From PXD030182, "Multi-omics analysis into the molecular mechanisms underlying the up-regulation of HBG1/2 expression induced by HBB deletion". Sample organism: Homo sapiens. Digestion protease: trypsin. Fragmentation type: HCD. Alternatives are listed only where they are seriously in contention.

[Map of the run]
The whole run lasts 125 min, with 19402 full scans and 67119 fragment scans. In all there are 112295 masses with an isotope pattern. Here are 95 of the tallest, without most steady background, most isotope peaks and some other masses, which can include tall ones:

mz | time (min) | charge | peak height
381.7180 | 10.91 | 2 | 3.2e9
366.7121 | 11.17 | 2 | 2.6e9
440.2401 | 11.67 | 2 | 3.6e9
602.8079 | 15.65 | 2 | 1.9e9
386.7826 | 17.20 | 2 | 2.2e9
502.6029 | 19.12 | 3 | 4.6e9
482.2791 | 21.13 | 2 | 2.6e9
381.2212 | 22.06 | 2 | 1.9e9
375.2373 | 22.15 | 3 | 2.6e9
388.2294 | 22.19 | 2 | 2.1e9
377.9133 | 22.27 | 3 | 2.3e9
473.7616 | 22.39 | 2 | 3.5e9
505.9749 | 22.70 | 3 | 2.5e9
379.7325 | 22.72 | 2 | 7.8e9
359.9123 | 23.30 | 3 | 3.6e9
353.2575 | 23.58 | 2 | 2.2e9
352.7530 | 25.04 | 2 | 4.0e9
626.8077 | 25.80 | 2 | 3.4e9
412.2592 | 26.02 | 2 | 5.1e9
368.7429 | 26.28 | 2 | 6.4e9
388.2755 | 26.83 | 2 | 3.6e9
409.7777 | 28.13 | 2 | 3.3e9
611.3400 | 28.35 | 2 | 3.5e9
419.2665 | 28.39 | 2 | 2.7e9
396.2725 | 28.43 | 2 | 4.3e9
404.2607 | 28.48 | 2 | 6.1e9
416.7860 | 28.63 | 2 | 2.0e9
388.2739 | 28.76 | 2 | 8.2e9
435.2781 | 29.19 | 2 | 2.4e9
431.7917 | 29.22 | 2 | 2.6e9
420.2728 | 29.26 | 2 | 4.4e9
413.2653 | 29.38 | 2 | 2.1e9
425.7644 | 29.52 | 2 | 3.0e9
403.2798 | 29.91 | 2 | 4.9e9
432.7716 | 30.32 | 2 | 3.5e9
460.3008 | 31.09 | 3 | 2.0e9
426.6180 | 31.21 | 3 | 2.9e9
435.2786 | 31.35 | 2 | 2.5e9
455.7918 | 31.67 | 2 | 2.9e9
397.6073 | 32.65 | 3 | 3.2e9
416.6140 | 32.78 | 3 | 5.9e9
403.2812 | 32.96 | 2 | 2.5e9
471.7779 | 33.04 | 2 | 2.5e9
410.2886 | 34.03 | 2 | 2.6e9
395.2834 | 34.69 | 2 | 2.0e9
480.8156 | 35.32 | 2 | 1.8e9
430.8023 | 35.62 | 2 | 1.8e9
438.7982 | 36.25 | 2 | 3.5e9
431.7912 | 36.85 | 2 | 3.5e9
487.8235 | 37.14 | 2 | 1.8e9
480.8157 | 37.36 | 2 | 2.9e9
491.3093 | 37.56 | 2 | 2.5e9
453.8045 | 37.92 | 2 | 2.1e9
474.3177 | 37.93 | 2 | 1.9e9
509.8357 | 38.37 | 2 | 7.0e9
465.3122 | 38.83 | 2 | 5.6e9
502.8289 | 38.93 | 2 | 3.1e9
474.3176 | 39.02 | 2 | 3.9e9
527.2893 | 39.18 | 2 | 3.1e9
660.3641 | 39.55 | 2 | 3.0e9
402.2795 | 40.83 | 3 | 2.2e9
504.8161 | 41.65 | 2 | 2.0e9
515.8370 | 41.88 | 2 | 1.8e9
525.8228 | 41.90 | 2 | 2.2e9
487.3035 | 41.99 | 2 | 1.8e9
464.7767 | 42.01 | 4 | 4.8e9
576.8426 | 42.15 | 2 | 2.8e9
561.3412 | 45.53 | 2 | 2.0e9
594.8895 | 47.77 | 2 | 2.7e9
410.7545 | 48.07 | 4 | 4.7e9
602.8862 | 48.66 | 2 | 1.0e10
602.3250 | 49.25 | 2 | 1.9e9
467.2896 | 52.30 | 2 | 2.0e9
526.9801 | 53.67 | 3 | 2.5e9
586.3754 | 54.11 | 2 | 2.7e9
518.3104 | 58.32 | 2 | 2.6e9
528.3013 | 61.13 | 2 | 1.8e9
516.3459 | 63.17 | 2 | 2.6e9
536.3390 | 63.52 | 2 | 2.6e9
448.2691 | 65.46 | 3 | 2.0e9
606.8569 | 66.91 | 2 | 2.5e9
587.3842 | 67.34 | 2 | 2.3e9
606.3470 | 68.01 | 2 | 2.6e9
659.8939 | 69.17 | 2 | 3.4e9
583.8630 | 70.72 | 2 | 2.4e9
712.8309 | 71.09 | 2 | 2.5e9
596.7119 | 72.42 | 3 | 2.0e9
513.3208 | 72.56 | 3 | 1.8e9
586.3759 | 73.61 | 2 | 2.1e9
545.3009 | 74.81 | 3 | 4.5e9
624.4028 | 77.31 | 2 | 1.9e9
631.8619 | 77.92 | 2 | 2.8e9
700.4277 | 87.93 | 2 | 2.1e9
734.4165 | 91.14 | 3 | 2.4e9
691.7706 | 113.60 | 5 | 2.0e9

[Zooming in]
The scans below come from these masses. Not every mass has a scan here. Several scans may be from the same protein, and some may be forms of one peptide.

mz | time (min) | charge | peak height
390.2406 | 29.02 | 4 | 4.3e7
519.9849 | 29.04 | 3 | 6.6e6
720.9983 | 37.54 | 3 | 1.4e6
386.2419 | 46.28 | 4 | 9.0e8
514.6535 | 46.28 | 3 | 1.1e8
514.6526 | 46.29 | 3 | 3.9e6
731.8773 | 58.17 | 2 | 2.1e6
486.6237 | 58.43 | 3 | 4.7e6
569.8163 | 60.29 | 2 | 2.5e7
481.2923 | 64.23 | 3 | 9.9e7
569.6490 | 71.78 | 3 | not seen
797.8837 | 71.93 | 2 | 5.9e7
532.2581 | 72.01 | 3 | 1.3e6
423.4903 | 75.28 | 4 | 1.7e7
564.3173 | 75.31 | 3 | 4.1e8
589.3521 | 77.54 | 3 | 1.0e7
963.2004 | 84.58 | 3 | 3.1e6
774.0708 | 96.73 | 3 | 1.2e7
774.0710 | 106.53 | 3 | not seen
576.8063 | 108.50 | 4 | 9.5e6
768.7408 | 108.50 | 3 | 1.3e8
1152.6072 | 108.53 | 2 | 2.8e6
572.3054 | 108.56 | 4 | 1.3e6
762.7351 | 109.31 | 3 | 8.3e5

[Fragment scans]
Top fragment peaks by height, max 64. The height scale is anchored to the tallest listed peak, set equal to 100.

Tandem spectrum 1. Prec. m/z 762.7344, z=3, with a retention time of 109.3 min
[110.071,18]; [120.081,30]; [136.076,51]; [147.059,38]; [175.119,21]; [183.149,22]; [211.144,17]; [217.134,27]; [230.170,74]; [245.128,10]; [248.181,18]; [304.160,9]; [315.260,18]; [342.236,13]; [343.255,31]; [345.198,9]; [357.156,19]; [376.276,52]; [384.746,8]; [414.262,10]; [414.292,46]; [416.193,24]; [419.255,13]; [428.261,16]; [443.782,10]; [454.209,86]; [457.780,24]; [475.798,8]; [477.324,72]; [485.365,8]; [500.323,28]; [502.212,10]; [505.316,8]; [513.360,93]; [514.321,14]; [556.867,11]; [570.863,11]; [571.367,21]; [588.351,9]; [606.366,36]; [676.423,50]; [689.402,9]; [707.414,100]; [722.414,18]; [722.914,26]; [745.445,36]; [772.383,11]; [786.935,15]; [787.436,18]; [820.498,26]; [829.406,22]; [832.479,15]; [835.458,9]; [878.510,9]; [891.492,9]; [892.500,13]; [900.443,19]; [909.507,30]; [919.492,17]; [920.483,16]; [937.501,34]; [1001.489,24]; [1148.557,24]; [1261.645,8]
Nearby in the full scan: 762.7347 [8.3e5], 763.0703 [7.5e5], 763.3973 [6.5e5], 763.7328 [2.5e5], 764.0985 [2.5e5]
Sequences that fit: {"[+229.1629]-IAVYSC[+71.0371]PFD[-18.0106]GMITETK[+229.1629]": "30%", "[+229.1629]-IAVYS[-18.0106]C[+71.0371]PFDGMITETK[+229.1629]": "5%"}
Assignments (top candidate): 376.276 [y(1)] | 477.324 [y(2)] | 606.366 [y(3)] | 707.414 [y(4)] | 820.498 [y(5)] | 343.255 [b(1)] | 414.292 [b(2)] | 513.360 [b(3)] | 676.423 [b(4)] | 937.501 [b(6)] | 588.351 [y(3)-18] | 689.402 [y(4)-18] | 745.445 [b(5)-18] | 919.492 [b(6)-18] | 315.260 [a(1)] | 485.365 [a(3)] | 909.507 [a(6)] | 217.134 [int PF-28] | 245.128 [int PF] | 120.081 [Imm-F] | 136.076 [Imm-Y] | 230.170 [whole tag]

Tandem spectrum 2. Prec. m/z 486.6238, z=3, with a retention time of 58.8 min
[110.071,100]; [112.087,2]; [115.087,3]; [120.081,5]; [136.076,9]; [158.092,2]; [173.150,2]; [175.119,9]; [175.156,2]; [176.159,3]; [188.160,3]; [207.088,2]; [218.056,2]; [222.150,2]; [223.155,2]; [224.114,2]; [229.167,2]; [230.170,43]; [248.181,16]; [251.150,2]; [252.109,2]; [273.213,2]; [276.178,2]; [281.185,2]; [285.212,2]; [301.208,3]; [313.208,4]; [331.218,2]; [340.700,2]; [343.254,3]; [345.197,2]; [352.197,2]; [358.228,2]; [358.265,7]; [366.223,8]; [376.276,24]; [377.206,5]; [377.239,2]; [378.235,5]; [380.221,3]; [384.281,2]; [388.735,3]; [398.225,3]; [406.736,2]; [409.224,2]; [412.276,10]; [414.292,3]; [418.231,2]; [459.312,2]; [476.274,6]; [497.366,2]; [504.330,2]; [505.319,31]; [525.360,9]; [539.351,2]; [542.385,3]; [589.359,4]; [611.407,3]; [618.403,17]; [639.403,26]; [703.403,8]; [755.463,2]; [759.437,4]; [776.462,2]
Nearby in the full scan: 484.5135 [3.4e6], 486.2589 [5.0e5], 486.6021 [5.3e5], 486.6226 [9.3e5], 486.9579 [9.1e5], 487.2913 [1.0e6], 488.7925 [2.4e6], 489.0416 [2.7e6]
Sequences that fit: {"[TMT6plex]-M[Oxidation]VINHLEK[TMT6plex]": "99%"}
Assignments: 376.276 [y(1)] | 505.319 [y(2)] | 618.403 [y(3)] | 755.463 [y(4)] | 378.235 [y(4)^2] | 377.206 [b(1)] | 476.274 [b(2)] | 589.359 [b(3)] | 703.403 [b(4)] | 358.265 [y(1)-18] | 412.276 [b(2)-64] | 525.360 [b(3)-64] | 639.403 [b(4)-64] | 776.462 [b(5)-64] | 223.155 [int HL-28] | 224.114 [int NH-28] | 251.150 [int HL] | 252.109 [int NH] | 110.071 [Imm-H] | 230.170 [whole tag]

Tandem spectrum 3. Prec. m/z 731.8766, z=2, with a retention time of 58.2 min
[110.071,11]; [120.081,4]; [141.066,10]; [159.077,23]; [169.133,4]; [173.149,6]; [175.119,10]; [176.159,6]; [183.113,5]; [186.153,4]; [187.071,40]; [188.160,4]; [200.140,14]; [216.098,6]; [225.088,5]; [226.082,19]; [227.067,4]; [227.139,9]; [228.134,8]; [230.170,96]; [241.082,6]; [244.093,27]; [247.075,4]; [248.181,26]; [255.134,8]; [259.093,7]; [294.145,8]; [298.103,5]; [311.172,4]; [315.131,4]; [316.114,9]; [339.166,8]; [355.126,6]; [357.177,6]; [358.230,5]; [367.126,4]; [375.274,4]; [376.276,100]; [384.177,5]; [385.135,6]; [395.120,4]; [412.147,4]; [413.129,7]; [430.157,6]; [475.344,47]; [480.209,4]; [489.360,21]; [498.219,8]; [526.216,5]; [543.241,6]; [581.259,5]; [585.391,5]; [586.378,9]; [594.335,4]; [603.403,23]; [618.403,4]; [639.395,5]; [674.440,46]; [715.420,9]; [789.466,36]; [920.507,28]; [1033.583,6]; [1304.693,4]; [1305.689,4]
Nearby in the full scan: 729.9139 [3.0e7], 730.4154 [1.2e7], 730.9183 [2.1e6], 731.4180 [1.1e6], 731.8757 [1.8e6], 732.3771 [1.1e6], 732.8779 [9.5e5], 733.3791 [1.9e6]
Sequences that fit: {"GEENLMDAQVK[TMT6plex]": "99%"}
Assignments: 376.276 [y(1)] | 475.344 [y(2)] | 603.403 [y(3)] | 674.440 [y(4)] | 789.466 [y(5)] | 920.507 [y(6)] | 1033.583 [y(7)] | 187.071 [b(2)] | 316.114 [b(3)] | 430.157 [b(4)] | 543.241 [b(5)] | 585.391 [y(3)-18] | 586.378 [y(3)-17] | 298.103 [b(3)-18] | 412.147 [b(4)-18] | 413.129 [b(4)-17] | 526.216 [b(5)-17] | 159.077 [a(2)] | 200.140 [int NL-28] | 216.098 [int EN-28] | 226.082 [int EN-18] | 228.134 [int NL] | 241.082 [int EE-18] | 244.093 [int EN] | 247.075 [int MD] | 259.093 [int EE] | 315.131 [int DAQ] | 339.166 [int ENL-18] | 357.177 [int ENL] | 230.170 [whole tag]

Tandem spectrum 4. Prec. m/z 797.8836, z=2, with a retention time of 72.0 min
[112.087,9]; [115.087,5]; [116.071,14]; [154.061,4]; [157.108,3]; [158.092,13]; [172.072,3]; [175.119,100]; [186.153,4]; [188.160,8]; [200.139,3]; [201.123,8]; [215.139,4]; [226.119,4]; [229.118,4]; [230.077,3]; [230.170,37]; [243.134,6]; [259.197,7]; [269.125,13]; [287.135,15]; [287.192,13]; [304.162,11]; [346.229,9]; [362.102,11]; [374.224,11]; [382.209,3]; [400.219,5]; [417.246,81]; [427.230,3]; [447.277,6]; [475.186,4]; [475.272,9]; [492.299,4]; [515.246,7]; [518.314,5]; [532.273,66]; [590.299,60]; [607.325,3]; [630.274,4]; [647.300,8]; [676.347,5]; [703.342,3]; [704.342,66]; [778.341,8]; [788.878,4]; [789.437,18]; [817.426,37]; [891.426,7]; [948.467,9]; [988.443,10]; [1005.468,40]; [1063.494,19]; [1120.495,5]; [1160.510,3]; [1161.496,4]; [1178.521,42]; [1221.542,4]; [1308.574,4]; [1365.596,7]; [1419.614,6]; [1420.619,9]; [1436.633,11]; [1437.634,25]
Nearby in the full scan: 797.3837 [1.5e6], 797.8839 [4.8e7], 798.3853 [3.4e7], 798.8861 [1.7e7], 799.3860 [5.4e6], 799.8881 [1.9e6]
Sequences that fit: {"[TMT6plex]-GSTDNLMDDIER": "99%"}
Assignments: 175.119 [y(1)] | 304.162 [y(2)] | 417.246 [y(3)] | 532.273 [y(4)] | 647.300 [y(5)] | 778.341 [y(6)] | 891.426 [y(7)] | 1005.468 [y(8)] | 1120.495 [y(9)] | 1221.542 [y(10)] | 1308.574 [y(11)] | 287.192 [b(1)] | 374.224 [b(2)] | 475.272 [b(3)] | 590.299 [b(4)] | 704.342 [b(5)] | 817.426 [b(6)] | 948.467 [b(7)] | 1063.494 [b(8)] | 1178.521 [b(9)] | 157.108 [y(1)-18] | 158.092 [y(1)-17] | 287.135 [y(2)-17] | 400.219 [y(3)-17] | 515.246 [y(4)-17] | 630.274 [y(5)-17] | 988.443 [y(8)-17] | 1160.510 [b(9)-18] | 1161.496 [b(9)-17] | 259.197 [a(1)] | 346.229 [a(2)] | 447.277 [a(3)] | 676.347 [a(5)] | 788.878 [p-18^2] | 201.123 [int DI-28] | 215.139 [int IE-28] | 229.118 [int DI] | 230.077 [int DN] | 243.134 [int IE] | 362.102 [int MDD] | 475.186 [int LMDD] | 112.087 [Imm-R-17] | 230.170 [whole tag]

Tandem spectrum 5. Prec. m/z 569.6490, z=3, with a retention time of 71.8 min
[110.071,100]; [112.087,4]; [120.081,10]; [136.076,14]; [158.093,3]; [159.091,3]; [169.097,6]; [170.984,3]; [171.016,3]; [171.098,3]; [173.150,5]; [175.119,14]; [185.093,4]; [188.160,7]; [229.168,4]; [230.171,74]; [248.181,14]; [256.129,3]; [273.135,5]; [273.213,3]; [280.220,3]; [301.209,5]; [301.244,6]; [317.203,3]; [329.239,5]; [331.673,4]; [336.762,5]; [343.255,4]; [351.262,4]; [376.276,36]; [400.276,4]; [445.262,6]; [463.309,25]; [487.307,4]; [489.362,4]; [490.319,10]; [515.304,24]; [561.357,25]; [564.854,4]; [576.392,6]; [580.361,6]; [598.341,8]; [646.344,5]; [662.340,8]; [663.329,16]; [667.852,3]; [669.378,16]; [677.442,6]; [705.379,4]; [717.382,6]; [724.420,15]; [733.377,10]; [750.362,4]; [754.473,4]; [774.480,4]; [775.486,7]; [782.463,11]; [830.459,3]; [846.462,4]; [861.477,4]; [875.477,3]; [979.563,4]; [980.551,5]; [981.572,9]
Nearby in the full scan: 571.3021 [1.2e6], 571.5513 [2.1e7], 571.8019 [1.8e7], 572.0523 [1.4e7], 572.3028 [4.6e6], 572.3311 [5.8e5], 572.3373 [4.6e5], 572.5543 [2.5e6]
Sequences that fit: {"[TMT6plex]-VADM[Oxidation]ALHYANK[TMT6plex]": "99%"}
Assignments: 376.276 [y(1)] | 490.319 [y(2)] | 561.357 [y(3)] | 724.420 [y(4)] | 861.477 [y(5)] | 329.239 [b(1)] | 400.276 [b(2)] | 515.304 [b(3)] | 662.340 [b(4)] | 733.377 [b(5)] | 846.462 [b(6)] | 598.341 [b(4)-64] | 669.378 [b(5)-64] | 782.463 [b(6)-64] | 301.244 [a(1)] | 487.307 [a(3)] | 705.379 [a(5)] | 110.071 [Imm-H] | 136.076 [Imm-Y] | 230.171 [whole tag]

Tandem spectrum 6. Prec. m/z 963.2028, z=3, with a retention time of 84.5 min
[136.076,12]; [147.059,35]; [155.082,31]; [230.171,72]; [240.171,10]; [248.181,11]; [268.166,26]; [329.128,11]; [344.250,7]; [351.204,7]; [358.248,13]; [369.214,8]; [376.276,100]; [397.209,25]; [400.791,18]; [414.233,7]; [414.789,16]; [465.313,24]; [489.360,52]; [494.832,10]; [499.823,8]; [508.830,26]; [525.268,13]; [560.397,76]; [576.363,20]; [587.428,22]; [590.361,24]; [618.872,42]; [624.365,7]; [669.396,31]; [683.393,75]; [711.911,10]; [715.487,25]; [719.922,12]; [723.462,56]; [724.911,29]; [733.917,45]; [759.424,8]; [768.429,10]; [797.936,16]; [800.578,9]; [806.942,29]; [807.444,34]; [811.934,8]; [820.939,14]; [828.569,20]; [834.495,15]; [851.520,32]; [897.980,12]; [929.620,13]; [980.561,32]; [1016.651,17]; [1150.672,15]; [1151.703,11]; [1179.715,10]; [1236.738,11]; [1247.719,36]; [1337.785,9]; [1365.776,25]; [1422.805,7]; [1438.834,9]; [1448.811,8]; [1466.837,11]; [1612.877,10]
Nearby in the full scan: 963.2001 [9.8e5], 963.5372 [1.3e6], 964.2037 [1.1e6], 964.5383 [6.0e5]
Sequences that fit: {"[+229.1629]-K[+229.1629]QITSYGETC[+71.0371]PGLEQYAIK[+229.1629]": "90%"}
Assignments: 376.276 [y(1)] | 489.360 [y(2)] | 560.397 [y(3)] | 723.462 [y(4)] | 851.520 [y(5)] | 980.561 [y(6)] | 1150.672 [y(8)] | 1247.719 [y(9)] | 624.365 [y(9)^2] | 587.428 [b(1)] | 715.487 [b(2)] | 358.248 [b(2)^2] | 828.569 [b(3)] | 414.789 [b(3)^2] | 929.620 [b(4)] | 465.313 [b(4)^2] | 1016.651 [b(5)] | 508.830 [b(5)^2] | 1179.715 [b(6)] | 590.361 [b(6)^2] | 1236.738 [b(7)] | 618.872 [b(7)^2] | 1365.776 [b(8)] | 683.393 [b(8)^2] | 1466.837 [b(9)] | 733.917 [b(9)^2] | 820.939 [b(10)^2] | 897.980 [b(12)^2] | 834.495 [y(5)-17] | 499.823 [b(5)-18^2] | 1448.811 [b(9)-18] | 724.911 [b(9)-18^2] | 811.934 [b(10)-18^2] | 800.578 [a(3)] | 1337.785 [a(8)] | 1438.834 [a(9)] | 155.082 [int PG] | 268.166 [int PGL] | 329.128 [int C[+71.0371]PG] | 397.209 [int PGLE] | 525.268 [int PGLEQ] | 136.076 [Imm-Y] | 230.171 [whole tag]

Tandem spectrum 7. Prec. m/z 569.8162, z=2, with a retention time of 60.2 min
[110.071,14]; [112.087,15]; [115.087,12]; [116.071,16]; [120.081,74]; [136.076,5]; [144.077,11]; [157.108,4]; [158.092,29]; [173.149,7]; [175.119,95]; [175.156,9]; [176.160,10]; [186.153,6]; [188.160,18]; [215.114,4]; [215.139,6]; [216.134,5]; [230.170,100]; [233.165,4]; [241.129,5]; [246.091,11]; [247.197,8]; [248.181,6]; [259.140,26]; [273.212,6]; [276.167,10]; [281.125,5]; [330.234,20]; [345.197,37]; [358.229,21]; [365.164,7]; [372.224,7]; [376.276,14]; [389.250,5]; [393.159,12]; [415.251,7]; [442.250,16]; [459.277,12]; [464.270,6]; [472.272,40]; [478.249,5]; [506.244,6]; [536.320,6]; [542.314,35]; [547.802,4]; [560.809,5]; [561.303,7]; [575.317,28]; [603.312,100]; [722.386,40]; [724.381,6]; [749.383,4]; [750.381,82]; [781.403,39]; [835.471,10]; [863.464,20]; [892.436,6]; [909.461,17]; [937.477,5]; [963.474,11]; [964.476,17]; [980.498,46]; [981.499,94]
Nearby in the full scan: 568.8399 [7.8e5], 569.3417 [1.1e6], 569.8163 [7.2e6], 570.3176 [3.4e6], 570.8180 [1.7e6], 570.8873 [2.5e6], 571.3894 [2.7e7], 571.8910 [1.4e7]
Sequences that fit: {"[TMT6plex]-QGGMFLTR": "99%"}
Assignments: 175.119 [y(1)] | 276.167 [y(2)] | 389.250 [y(3)] | 536.320 [y(4)] | 724.381 [y(6)] | 781.403 [y(7)] | 358.229 [b(1)] | 415.251 [b(2)] | 472.272 [b(3)] | 603.312 [b(4)] | 750.381 [b(5)] | 863.464 [b(6)] | 157.108 [y(1)-18] | 158.092 [y(1)-17] | 259.140 [y(2)-17] | 372.224 [y(3)-17] | 330.234 [a(1)] | 575.317 [a(4)] | 722.386 [a(5)] | 835.471 [a(6)] | 560.809 [p-18^2] | 561.303 [p-17^2] | 215.139 [int LT] | 246.091 [int GGM] | 393.159 [int GGMF] | 112.087 [Imm-R-17] | 120.081 [Imm-F] | 230.170 [whole tag]

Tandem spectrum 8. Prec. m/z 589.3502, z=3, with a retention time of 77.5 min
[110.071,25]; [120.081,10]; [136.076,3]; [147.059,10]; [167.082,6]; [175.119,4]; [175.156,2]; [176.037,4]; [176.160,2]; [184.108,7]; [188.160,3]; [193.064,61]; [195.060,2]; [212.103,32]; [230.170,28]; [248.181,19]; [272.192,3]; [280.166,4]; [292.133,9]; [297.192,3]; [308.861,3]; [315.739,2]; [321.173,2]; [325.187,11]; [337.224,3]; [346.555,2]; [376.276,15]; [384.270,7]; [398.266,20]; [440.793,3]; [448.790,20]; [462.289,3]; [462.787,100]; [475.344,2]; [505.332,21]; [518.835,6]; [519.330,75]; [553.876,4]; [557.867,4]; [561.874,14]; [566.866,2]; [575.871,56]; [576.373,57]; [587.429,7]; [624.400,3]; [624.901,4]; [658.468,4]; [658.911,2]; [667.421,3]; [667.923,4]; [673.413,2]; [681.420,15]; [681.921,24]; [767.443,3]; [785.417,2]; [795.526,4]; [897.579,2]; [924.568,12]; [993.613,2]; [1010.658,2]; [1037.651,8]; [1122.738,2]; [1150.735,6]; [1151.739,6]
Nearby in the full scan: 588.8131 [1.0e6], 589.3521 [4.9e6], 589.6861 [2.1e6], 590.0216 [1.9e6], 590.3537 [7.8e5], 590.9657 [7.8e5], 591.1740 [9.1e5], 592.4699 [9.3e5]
Sequences that fit: {"[+229.1629]-K[+229.1629]AHEILPNLVC[+71.0371]": "90%"}
Assignments: 193.064 [y(1)] | 292.133 [y(2)] | 587.429 [b(1)] | 658.468 [b(2)] | 795.526 [b(3)] | 398.266 [b(3)^2] | 924.568 [b(4)] | 462.787 [b(4)^2] | 1037.651 [b(5)] | 519.330 [b(5)^2] | 1150.735 [b(6)] | 575.871 [b(6)^2] | 624.400 [b(7)^2] | 681.420 [b(8)^2] | 566.866 [b(6)-18^2] | 1122.738 [a(6)] | 184.108 [int PN-28] | 212.103 [int PN] | 325.187 [int LPN] | 110.071 [Imm-H] | 230.170 [whole tag] | 576.373 [b(6)^2 13C] | 681.921 [b(8)^2 13C] | 1151.739 [b(6) 13C]

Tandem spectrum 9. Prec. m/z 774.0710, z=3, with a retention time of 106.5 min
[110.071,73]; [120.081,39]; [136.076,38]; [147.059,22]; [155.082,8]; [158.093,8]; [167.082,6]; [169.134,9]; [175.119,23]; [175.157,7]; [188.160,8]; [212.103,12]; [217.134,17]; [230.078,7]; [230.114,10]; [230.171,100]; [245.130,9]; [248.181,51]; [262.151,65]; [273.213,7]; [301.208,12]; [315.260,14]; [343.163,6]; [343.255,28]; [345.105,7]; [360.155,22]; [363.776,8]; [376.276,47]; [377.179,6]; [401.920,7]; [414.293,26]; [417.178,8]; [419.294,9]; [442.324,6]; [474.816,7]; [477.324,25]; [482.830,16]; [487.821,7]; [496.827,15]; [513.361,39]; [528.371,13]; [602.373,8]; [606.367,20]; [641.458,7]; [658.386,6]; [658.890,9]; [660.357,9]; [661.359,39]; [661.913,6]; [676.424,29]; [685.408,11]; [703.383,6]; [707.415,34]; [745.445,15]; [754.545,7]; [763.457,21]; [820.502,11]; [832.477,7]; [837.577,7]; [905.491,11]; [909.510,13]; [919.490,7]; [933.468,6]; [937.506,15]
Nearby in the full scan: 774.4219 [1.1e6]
Sequences that fit: {"[+229.1629]-IAVYSC[+71.0371]PFDGM[+15.9949]ITETK[+229.1629]": "90%"}
Assignments: 376.276 [y(1)] | 477.324 [y(2)] | 606.367 [y(3)] | 707.415 [y(4)] | 820.502 [y(5)] | 343.255 [b(1)] | 414.293 [b(2)] | 513.361 [b(3)] | 676.424 [b(4)] | 763.457 [b(5)] | 937.506 [b(6)] | 745.445 [b(5)-18] | 919.490 [b(6)-18] | 315.260 [a(1)] | 909.510 [a(6)] | 360.155 [int PFD] | 417.178 [int PFDG] | 120.081 [Imm-F] | 136.076 [Imm-Y] | 230.171 [whole tag]

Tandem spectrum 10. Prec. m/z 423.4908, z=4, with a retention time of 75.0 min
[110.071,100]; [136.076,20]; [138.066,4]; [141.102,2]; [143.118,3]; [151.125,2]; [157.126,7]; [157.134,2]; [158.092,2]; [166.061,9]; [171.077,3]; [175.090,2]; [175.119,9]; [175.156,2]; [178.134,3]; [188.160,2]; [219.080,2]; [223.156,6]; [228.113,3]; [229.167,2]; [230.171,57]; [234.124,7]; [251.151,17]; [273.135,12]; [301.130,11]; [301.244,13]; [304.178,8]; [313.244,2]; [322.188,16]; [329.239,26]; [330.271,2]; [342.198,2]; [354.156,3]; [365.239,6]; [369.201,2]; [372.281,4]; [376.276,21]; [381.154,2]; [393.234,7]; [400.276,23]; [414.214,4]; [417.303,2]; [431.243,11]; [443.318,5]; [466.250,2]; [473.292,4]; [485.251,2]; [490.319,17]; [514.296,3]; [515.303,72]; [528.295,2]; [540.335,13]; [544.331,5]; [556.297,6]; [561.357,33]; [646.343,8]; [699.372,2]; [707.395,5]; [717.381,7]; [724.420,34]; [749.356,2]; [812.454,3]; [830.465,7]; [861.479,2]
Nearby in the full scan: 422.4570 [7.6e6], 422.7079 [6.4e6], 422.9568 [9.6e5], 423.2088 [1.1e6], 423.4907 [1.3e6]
Against scan 5, the neutral mass is about 15.99 Da lighter. Recurring here: that scan's b(1), b(2), b(3), y(1), y(2), y(3), y(4) and y(5). Shifted by that mass: scan 5's b(4) to 646.343, b(5) to 717.381, b(6) to 830.465.
Sequences that fit: {"[TMT6plex]-VADMALHYANK[TMT6plex]": "99%"}
Assignments: 376.276 [y(1)] | 490.319 [y(2)] | 561.357 [y(3)] | 724.420 [y(4)] | 861.479 [y(5)] | 431.243 [y(5)^2] | 329.239 [b(1)] | 400.276 [b(2)] | 515.303 [b(3)] | 646.343 [b(4)] | 717.381 [b(5)] | 830.465 [b(6)] | 473.292 [y(2)-17] | 544.331 [y(3)-17] | 707.395 [y(4)-17] | 699.372 [b(5)-18] | 812.454 [b(6)-18] | 301.244 [a(1)] | 372.281 [a(2)] | 223.156 [int LH-28] | 251.151 [int LH] | 273.135 [int HY-28] | 301.130 [int HY] | 322.188 [int ALH] | 414.214 [int LHY] | 485.251 [int ALHY] | 110.071 [Imm-H] | 136.076 [Imm-Y] | 230.171 [whole tag]

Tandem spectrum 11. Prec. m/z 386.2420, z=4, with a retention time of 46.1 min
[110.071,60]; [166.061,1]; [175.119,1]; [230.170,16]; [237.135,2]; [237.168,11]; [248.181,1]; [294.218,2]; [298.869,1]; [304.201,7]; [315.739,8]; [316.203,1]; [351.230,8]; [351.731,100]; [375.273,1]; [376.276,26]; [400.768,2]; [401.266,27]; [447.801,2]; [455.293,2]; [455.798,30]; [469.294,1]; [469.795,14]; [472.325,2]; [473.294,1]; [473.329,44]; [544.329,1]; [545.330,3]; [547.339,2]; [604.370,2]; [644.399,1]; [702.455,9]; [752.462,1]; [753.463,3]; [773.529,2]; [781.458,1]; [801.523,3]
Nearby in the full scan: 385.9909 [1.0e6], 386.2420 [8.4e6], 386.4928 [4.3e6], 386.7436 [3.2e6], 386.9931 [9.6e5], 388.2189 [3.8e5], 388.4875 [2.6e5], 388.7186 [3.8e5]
Sequences that fit: {"[TMT6plex]-K[TMT6plex]DVHMPK[TMT6plex]": "99%"}
Assignments: 376.276 [y(1)] | 473.329 [y(2)] | 237.168 [y(2)^2] | 604.370 [y(3)] | 294.218 [b(1)^2] | 702.455 [b(2)] | 351.731 [b(2)^2] | 801.523 [b(3)] | 401.266 [b(3)^2] | 469.795 [b(4)^2] | 773.529 [a(3)] | 237.135 [int VH] | 110.071 [Imm-H] | 230.170 [whole tag]

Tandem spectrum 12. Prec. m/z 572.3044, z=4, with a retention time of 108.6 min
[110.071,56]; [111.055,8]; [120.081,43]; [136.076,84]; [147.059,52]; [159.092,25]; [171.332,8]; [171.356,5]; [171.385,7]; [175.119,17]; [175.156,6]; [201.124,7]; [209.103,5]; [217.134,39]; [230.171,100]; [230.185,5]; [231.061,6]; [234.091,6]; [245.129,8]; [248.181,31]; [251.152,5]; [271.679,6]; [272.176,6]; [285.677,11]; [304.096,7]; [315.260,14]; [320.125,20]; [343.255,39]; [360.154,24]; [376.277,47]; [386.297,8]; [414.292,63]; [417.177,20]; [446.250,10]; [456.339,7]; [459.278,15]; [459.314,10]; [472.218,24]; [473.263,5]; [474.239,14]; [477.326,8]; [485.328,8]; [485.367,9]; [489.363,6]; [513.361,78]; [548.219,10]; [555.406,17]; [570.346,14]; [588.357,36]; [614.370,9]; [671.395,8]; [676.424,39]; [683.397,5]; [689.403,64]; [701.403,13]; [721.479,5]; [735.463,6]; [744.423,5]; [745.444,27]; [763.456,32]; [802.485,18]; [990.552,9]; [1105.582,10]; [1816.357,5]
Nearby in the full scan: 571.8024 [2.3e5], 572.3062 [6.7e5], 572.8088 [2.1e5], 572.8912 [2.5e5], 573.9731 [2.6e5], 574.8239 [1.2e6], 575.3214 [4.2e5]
Sequences that fit: {"[+229.1629]-IAVYSC[+71.0371]PFDGMITET[-18.0106]K[+229.1629]": "25%", "[+229.1629]-IAVYSC[+71.0371]PFDGMITE[-18.0106]TK[+229.1629]": "15%"}
Assignments (top candidate): 376.277 [y(1)] | 459.314 [y(2)] | 588.357 [y(3)] | 689.403 [y(4)] | 802.485 [y(5)] | 990.552 [y(7)] | 1105.582 [y(8)] | 343.255 [b(1)] | 414.292 [b(2)] | 513.361 [b(3)] | 676.424 [b(4)] | 763.456 [b(5)] | 570.346 [y(3)-18] | 285.677 [y(3)-18^2] | 671.395 [y(4)-18] | 745.444 [b(5)-18] | 315.260 [a(1)] | 386.297 [a(2)] | 485.367 [a(3)] | 735.463 [a(5)] | 217.134 [int PF-28] | 245.129 [int PF] | 304.096 [int DGM] | 320.125 [int FDG] | 360.154 [int PFD] | 417.177 [int PFDG] | 548.219 [int PFDGM] | 120.081 [Imm-F] | 136.076 [Imm-Y] | 230.171 [whole tag]

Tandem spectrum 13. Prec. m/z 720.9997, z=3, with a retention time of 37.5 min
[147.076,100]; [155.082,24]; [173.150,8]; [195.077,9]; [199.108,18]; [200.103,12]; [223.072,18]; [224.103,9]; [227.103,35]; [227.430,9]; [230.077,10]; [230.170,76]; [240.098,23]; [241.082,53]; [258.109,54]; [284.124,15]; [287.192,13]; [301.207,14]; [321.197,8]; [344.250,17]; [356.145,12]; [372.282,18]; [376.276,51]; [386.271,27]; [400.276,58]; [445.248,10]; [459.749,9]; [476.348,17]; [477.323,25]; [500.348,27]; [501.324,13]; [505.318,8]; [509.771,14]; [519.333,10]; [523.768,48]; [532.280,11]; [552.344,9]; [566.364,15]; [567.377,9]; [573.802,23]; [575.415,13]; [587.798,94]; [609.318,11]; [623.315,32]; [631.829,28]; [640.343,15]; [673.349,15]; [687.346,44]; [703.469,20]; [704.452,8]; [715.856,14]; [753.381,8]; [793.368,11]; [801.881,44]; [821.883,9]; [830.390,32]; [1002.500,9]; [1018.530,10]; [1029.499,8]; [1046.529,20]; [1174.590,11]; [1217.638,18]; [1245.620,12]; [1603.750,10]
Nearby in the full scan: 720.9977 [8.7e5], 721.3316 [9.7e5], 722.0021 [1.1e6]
Sequences that fit: {"[+229.1629]-RPC[+71.0371]PYEQAQGGDGPEEQ": "90%"}
Assignments: 147.076 [y(1)] | 386.271 [b(1)] | 1046.529 [b(6)] | 523.768 [b(6)^2] | 1174.590 [b(7)] | 587.798 [b(7)^2] | 1245.620 [b(8)] | 623.315 [b(8)^2] | 687.346 [b(9)^2] | 715.856 [b(10)^2] | 801.881 [b(12)^2] | 830.390 [b(13)^2] | 258.109 [y(2)-18] | 640.343 [b(3)-17] | 1029.499 [b(6)-17] | 793.368 [b(12)-17^2] | 821.883 [b(13)-17^2] | 1018.530 [a(6)] | 1217.638 [a(8)] | 155.082 [int GP] | 199.108 [int PE-28] | 200.103 [int QA] | 227.103 [int PE] | 230.077 [int GGD] | 284.124 [int GPE] | 356.145 [int PEE] | 230.170 [whole tag]

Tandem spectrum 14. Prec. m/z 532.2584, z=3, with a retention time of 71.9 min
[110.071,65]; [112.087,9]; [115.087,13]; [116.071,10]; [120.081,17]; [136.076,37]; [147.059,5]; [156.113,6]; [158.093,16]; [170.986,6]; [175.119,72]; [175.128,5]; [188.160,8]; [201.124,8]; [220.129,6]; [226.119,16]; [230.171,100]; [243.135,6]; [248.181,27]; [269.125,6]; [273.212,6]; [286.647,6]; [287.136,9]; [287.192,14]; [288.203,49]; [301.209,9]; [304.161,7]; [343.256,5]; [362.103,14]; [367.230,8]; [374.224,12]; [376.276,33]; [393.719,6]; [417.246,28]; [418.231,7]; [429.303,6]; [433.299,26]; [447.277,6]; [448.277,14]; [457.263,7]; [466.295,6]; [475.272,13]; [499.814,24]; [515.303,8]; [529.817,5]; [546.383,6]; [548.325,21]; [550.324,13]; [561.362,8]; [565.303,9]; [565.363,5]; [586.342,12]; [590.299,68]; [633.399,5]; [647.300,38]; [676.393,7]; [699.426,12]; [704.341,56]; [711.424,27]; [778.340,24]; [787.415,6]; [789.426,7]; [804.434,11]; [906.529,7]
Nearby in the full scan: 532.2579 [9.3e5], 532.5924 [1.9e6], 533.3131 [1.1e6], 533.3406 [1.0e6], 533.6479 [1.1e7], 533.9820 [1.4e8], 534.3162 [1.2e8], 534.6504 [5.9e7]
Same neutral mass as scan 4, at another charge and at about the same time. The peaks in common include that scan's b(3), b(4), b(5), y(1), y(2), y(3), y(5) and y(6).
Sequences that fit: {"[TMT6plex]-GSTDNLMDDIER": "99%"}
Assignments: 175.119 [y(1)] | 304.161 [y(2)] | 417.246 [y(3)] | 647.300 [y(5)] | 778.340 [y(6)] | 287.192 [b(1)] | 374.224 [b(2)] | 475.272 [b(3)] | 590.299 [b(4)] | 704.341 [b(5)] | 158.093 [y(1)-17] | 287.136 [y(2)-17] | 457.263 [b(3)-18] | 447.277 [a(3)] | 362.103 [int MDD] | 112.087 [Imm-R-17] | 230.171 [whole tag]

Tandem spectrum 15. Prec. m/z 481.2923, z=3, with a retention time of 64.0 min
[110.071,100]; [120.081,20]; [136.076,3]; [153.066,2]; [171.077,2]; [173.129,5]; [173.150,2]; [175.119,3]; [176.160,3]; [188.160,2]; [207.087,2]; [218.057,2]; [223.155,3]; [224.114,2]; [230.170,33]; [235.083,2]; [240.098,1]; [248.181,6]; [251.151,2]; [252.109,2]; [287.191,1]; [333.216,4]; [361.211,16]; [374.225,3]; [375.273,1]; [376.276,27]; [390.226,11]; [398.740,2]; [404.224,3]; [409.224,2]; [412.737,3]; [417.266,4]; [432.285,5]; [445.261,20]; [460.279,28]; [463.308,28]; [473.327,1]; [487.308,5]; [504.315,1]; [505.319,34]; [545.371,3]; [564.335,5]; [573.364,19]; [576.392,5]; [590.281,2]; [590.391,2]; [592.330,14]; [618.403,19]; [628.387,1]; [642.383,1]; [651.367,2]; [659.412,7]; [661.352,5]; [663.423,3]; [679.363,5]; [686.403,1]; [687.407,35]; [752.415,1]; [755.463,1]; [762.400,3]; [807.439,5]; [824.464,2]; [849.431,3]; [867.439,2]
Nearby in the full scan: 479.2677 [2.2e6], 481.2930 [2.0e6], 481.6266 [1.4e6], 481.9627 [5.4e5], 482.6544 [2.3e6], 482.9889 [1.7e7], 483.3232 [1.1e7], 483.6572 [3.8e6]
Against scan 2, the neutral mass is about 15.99 Da lighter. The peaks in common include scan 2's y(1), y(2), y(3) and y(4). Shifted by that mass: scan 2's b(1) to 361.211, b(2) to 460.279, b(3) to 573.364, b(4) to 687.407.
Sequences that fit: {"[TMT6plex]-MVINHLEK[TMT6plex]": "99%"}
Assignments: 376.276 [y(1)] | 505.319 [y(2)] | 618.403 [y(3)] | 755.463 [y(4)] | 361.211 [b(1)] | 460.279 [b(2)] | 573.364 [b(3)] | 687.407 [b(4)] | 824.464 [b(5)] | 412.737 [b(5)^2] | 487.308 [y(2)-18] | 807.439 [b(5)-17] | 404.224 [b(5)-17^2] | 333.216 [a(1)] | 432.285 [a(2)] | 545.371 [a(3)] | 659.412 [a(4)] | 223.155 [int HL-28] | 224.114 [int NH-28] | 251.151 [int HL] | 252.109 [int NH] | 110.071 [Imm-H] | 230.170 [whole tag]

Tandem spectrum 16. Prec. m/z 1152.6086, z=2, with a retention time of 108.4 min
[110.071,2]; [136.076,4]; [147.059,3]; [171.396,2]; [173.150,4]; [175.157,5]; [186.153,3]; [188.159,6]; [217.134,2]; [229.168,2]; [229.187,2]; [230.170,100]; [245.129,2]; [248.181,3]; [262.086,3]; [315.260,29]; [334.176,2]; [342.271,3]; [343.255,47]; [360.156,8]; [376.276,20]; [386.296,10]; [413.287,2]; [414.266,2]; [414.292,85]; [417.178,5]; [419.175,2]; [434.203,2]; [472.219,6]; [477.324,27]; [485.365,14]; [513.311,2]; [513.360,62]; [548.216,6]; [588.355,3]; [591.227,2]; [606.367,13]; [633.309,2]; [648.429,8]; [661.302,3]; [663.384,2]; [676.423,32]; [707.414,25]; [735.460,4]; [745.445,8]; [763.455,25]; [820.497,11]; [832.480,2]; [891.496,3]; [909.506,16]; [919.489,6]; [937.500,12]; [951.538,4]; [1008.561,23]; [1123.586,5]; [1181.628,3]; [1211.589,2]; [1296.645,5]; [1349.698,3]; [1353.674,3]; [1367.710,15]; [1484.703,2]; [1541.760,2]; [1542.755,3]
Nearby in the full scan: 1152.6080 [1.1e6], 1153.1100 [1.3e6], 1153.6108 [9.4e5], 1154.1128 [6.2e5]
Compared with scan 9, the neutral mass is about 15.99 Da lighter. The peaks in common include that scan's b(4), b(5), b(6), y(1), y(2), y(3), y(4) and y(5).
Sequences that fit: {"[+229.1629]-IAVYSC[+71.0371]PFDGMITETK[+229.1629]": "90%"}
Assignments: 376.276 [y(1)] | 477.324 [y(2)] | 606.367 [y(3)] | 707.414 [y(4)] | 820.497 [y(5)] | 951.538 [y(6)] | 1008.561 [y(7)] | 1123.586 [y(8)] | 1367.710 [y(10)] | 1541.760 [y(11)] | 343.255 [b(1)] | 414.292 [b(2)] | 513.360 [b(3)] | 676.423 [b(4)] | 763.455 [b(5)] | 937.500 [b(6)] | 1181.628 [b(8)] | 1296.645 [b(9)] | 1353.674 [b(10)] | 1484.703 [b(11)] | 588.355 [y(3)-18] | 1349.698 [y(10)-18] | 745.445 [b(5)-18] | 919.489 [b(6)-18] | 315.260 [a(1)] | 386.296 [a(2)] | 485.365 [a(3)] | 648.429 [a(4)] | 735.460 [a(5)] | 909.506 [a(6)] | 217.134 [int PF-28] | 245.129 [int PF] | 262.086 [int SC[+71.0371]] | 334.176 [int AVY] | 360.156 [int PFD] | 417.178 [int PFDG] | 419.175 [int C[+71.0371]PF] | 548.216 [int PFDGM] | 661.302 [int PFDGMI] | 136.076 [Imm-Y] | 230.170 [whole tag] | 1542.755 [y(11) 13C]

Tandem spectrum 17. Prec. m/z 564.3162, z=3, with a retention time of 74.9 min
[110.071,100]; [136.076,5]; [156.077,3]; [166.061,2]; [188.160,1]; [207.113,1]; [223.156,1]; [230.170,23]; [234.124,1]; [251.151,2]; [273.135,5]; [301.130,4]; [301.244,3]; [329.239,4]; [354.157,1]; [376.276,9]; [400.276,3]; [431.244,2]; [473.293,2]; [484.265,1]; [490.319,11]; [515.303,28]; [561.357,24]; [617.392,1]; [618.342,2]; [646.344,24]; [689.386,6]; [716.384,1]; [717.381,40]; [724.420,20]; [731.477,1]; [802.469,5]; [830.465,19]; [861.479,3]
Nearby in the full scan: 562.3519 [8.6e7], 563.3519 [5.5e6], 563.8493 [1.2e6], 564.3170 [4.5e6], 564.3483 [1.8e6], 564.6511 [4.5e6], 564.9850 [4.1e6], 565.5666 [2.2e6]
The same neutral mass as scan 10, at another charge and at about the same time. Shared peaks include that scan's b(5), b(6), y(1), y(2), y(3), y(4), y(5) and y(5)^2.
Sequences that fit: {"[TMT6plex]-VADMALHYANK[TMT6plex]": "99%"}
Assignments: 376.276 [y(1)] | 490.319 [y(2)] | 561.357 [y(3)] | 724.420 [y(4)] | 861.479 [y(5)] | 431.244 [y(5)^2] | 329.239 [b(1)] | 400.276 [b(2)] | 515.303 [b(3)] | 646.344 [b(4)] | 717.381 [b(5)] | 830.465 [b(6)] | 484.265 [b(7)^2] | 473.293 [y(2)-17] | 301.244 [a(1)] | 689.386 [a(5)] | 802.469 [a(6)] | 223.156 [int LH-28] | 251.151 [int LH] | 273.135 [int HY-28] | 301.130 [int HY] | 110.071 [Imm-H] | 136.076 [Imm-Y] | 230.170 [whole tag]

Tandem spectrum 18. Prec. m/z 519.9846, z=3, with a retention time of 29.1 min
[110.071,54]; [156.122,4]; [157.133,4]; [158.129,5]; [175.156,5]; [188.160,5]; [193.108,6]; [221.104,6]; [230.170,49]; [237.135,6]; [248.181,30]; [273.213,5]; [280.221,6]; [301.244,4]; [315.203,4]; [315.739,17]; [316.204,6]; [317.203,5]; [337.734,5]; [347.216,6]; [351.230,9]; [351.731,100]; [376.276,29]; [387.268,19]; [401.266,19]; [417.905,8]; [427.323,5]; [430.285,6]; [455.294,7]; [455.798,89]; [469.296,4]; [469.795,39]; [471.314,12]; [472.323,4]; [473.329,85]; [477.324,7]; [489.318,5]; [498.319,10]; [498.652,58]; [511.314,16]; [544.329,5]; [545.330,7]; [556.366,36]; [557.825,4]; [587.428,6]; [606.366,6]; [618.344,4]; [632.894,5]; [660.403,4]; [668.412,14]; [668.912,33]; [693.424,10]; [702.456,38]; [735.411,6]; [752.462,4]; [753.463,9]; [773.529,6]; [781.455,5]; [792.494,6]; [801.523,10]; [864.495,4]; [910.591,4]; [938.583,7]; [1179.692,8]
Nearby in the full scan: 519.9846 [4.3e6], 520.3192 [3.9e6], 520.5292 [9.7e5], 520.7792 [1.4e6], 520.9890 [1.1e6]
Relative to scan 11, the neutral mass is about 15.99 Da heavier. The peaks in common include that scan's b(2), b(2)^2, b(3), b(3)^2, b(4)^2, y(1) and y(2).
Sequences that fit: {"[TMT6plex]-K[TMT6plex]DVHM[Oxidation]PK[TMT6plex]": "99%"}
Assignments: 376.276 [y(1)] | 473.329 [y(2)] | 587.428 [b(1)] | 702.456 [b(2)] | 351.731 [b(2)^2] | 801.523 [b(3)] | 401.266 [b(3)^2] | 938.583 [b(4)] | 469.795 [b(4)^2] | 556.366 [y(3)-64] | 693.424 [y(4)-64] | 792.494 [y(5)-64] | 773.529 [a(3)] | 910.591 [a(4)] | 498.652 [p-64^3] | 110.071 [Imm-H] | 230.170 [whole tag]

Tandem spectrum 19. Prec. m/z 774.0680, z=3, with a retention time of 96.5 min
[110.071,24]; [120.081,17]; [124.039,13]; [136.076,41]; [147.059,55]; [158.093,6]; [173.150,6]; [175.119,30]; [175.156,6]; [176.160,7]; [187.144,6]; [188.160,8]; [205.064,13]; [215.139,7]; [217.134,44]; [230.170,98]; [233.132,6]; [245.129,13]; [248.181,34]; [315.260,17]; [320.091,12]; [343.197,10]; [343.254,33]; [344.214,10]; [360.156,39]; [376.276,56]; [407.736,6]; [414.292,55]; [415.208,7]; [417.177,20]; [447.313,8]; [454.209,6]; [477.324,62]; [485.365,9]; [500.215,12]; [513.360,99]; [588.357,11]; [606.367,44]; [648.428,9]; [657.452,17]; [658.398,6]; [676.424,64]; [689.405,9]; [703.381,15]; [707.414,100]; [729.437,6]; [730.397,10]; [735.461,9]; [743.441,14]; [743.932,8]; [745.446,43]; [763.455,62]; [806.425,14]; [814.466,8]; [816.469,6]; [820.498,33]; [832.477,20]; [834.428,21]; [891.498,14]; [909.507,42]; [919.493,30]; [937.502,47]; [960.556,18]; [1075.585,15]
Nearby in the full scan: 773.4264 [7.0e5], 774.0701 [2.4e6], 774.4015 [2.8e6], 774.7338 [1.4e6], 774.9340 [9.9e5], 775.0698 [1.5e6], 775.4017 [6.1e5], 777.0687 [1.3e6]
The same precursor as scan 9, but 10 min earlier. The peaks in common include scan 9's b(4), b(5), b(6), y(1), y(2), y(3), y(4) and y(5).
Sequences that fit: {"[+229.1629]-IAVYSC[+71.0371]PFDGM[+15.9949]ITETK[+229.1629]": "90%"}
Assignments: 376.276 [y(1)] | 477.324 [y(2)] | 606.367 [y(3)] | 707.414 [y(4)] | 820.498 [y(5)] | 343.254 [b(1)] | 414.292 [b(2)] | 513.360 [b(3)] | 676.424 [b(4)] | 763.455 [b(5)] | 937.502 [b(6)] | 588.357 [y(3)-18] | 689.405 [y(4)-18] | 960.556 [y(7)-64] | 1075.585 [y(8)-64] | 745.446 [b(5)-18] | 919.493 [b(6)-18] | 315.260 [a(1)] | 485.365 [a(3)] | 648.428 [a(4)] | 735.461 [a(5)] | 909.507 [a(6)] | 187.144 [int IT-28] | 205.064 [int GM[+15.9949]] | 215.139 [int IT] | 217.134 [int PF-28] | 245.129 [int PF] | 320.091 [int DGM[+15.9949]] | 360.156 [int PFD] | 417.177 [int PFDG] | 120.081 [Imm-F] | 136.076 [Imm-Y] | 230.170 [whole tag]

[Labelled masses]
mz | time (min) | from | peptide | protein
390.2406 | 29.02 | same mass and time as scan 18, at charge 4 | [TMT6plex]-K[TMT6plex]DVHM[Oxidation]PK[TMT6plex] | RPS10 (or a close relative)
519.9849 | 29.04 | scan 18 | [TMT6plex]-K[TMT6plex]DVHM[Oxidation]PK[TMT6plex] | RPS10 (or a close relative)
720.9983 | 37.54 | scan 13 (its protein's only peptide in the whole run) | [+229.1629]-RPC[+71.0371]PYEQAQGGDGPEEQ | UNC93B1 (rests on one peptide)
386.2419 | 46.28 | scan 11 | [TMT6plex]-K[TMT6plex]DVHMPK[TMT6plex] | RPS10 (or a close relative)
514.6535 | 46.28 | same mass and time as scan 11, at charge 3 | [TMT6plex]-K[TMT6plex]DVHMPK[TMT6plex] | RPS10 (or a close relative)
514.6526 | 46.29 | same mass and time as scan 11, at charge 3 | [TMT6plex]-K[TMT6plex]DVHMPK[TMT6plex] | RPS10 (or a close relative)
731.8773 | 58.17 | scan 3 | GEENLMDAQVK[TMT6plex] | CCT8
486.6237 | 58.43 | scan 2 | [TMT6plex]-M[Oxidation]VINHLEK[TMT6plex] | CCT8
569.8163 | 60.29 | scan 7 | [TMT6plex]-QGGMFLTR | HSPA13
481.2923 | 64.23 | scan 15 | [TMT6plex]-MVINHLEK[TMT6plex] | CCT8
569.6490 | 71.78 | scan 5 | [TMT6plex]-VADM[Oxidation]ALHYANK[TMT6plex] | CCT8
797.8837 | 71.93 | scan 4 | [TMT6plex]-GSTDNLMDDIER | CCT8
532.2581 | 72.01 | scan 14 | [TMT6plex]-GSTDNLMDDIER | CCT8
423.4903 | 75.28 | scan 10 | [TMT6plex]-VADMALHYANK[TMT6plex] | CCT8
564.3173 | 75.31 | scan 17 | [TMT6plex]-VADMALHYANK[TMT6plex] | CCT8
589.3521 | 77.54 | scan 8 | [+229.1629]-K[+229.1629]AHEILPNLVC[+71.0371] | CCT8
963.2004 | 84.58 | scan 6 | [+229.1629]-K[+229.1629]QITSYGETC[+71.0371]PGLEQYAIK[+229.1629] | CCT8
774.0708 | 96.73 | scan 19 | [+229.1629]-IAVYSC[+71.0371]PFDGM[+15.9949]ITETK[+229.1629] | CCT8
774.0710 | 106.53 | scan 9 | [+229.1629]-IAVYSC[+71.0371]PFDGM[+15.9949]ITETK[+229.1629] | CCT8
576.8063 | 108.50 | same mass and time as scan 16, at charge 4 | [+229.1629]-IAVYSC[+71.0371]PFDGMITETK[+229.1629] | CCT8
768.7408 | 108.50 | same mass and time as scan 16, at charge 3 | [+229.1629]-IAVYSC[+71.0371]PFDGMITETK[+229.1629] | CCT8
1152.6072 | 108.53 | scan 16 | [+229.1629]-IAVYSC[+71.0371]PFDGMITETK[+229.1629] | CCT8
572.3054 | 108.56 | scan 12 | [+229.1629]-IAVYSC[+71.0371]PFDGMITET[-18.0106]K[+229.1629] (only a guess) | CCT8, if the peptide is right
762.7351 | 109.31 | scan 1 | [+229.1629]-IAVYSC[+71.0371]PFD[-18.0106]GMITETK[+229.1629] (only a guess) | CCT8, if the peptide is right

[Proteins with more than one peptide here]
- Scans 2, 3, 4, 5, 6, 8, 9, 10, 14, 15, 16, 17 and 19: 7 peptides of T-complex protein 1 subunit theta (CCT8, P50990). These scans cover residues 55-62, 138-148, 239-254, 271-281, 297-307, 379-390 and 421-439 of its 548 residues. Scans 1 and 12 may belong here too.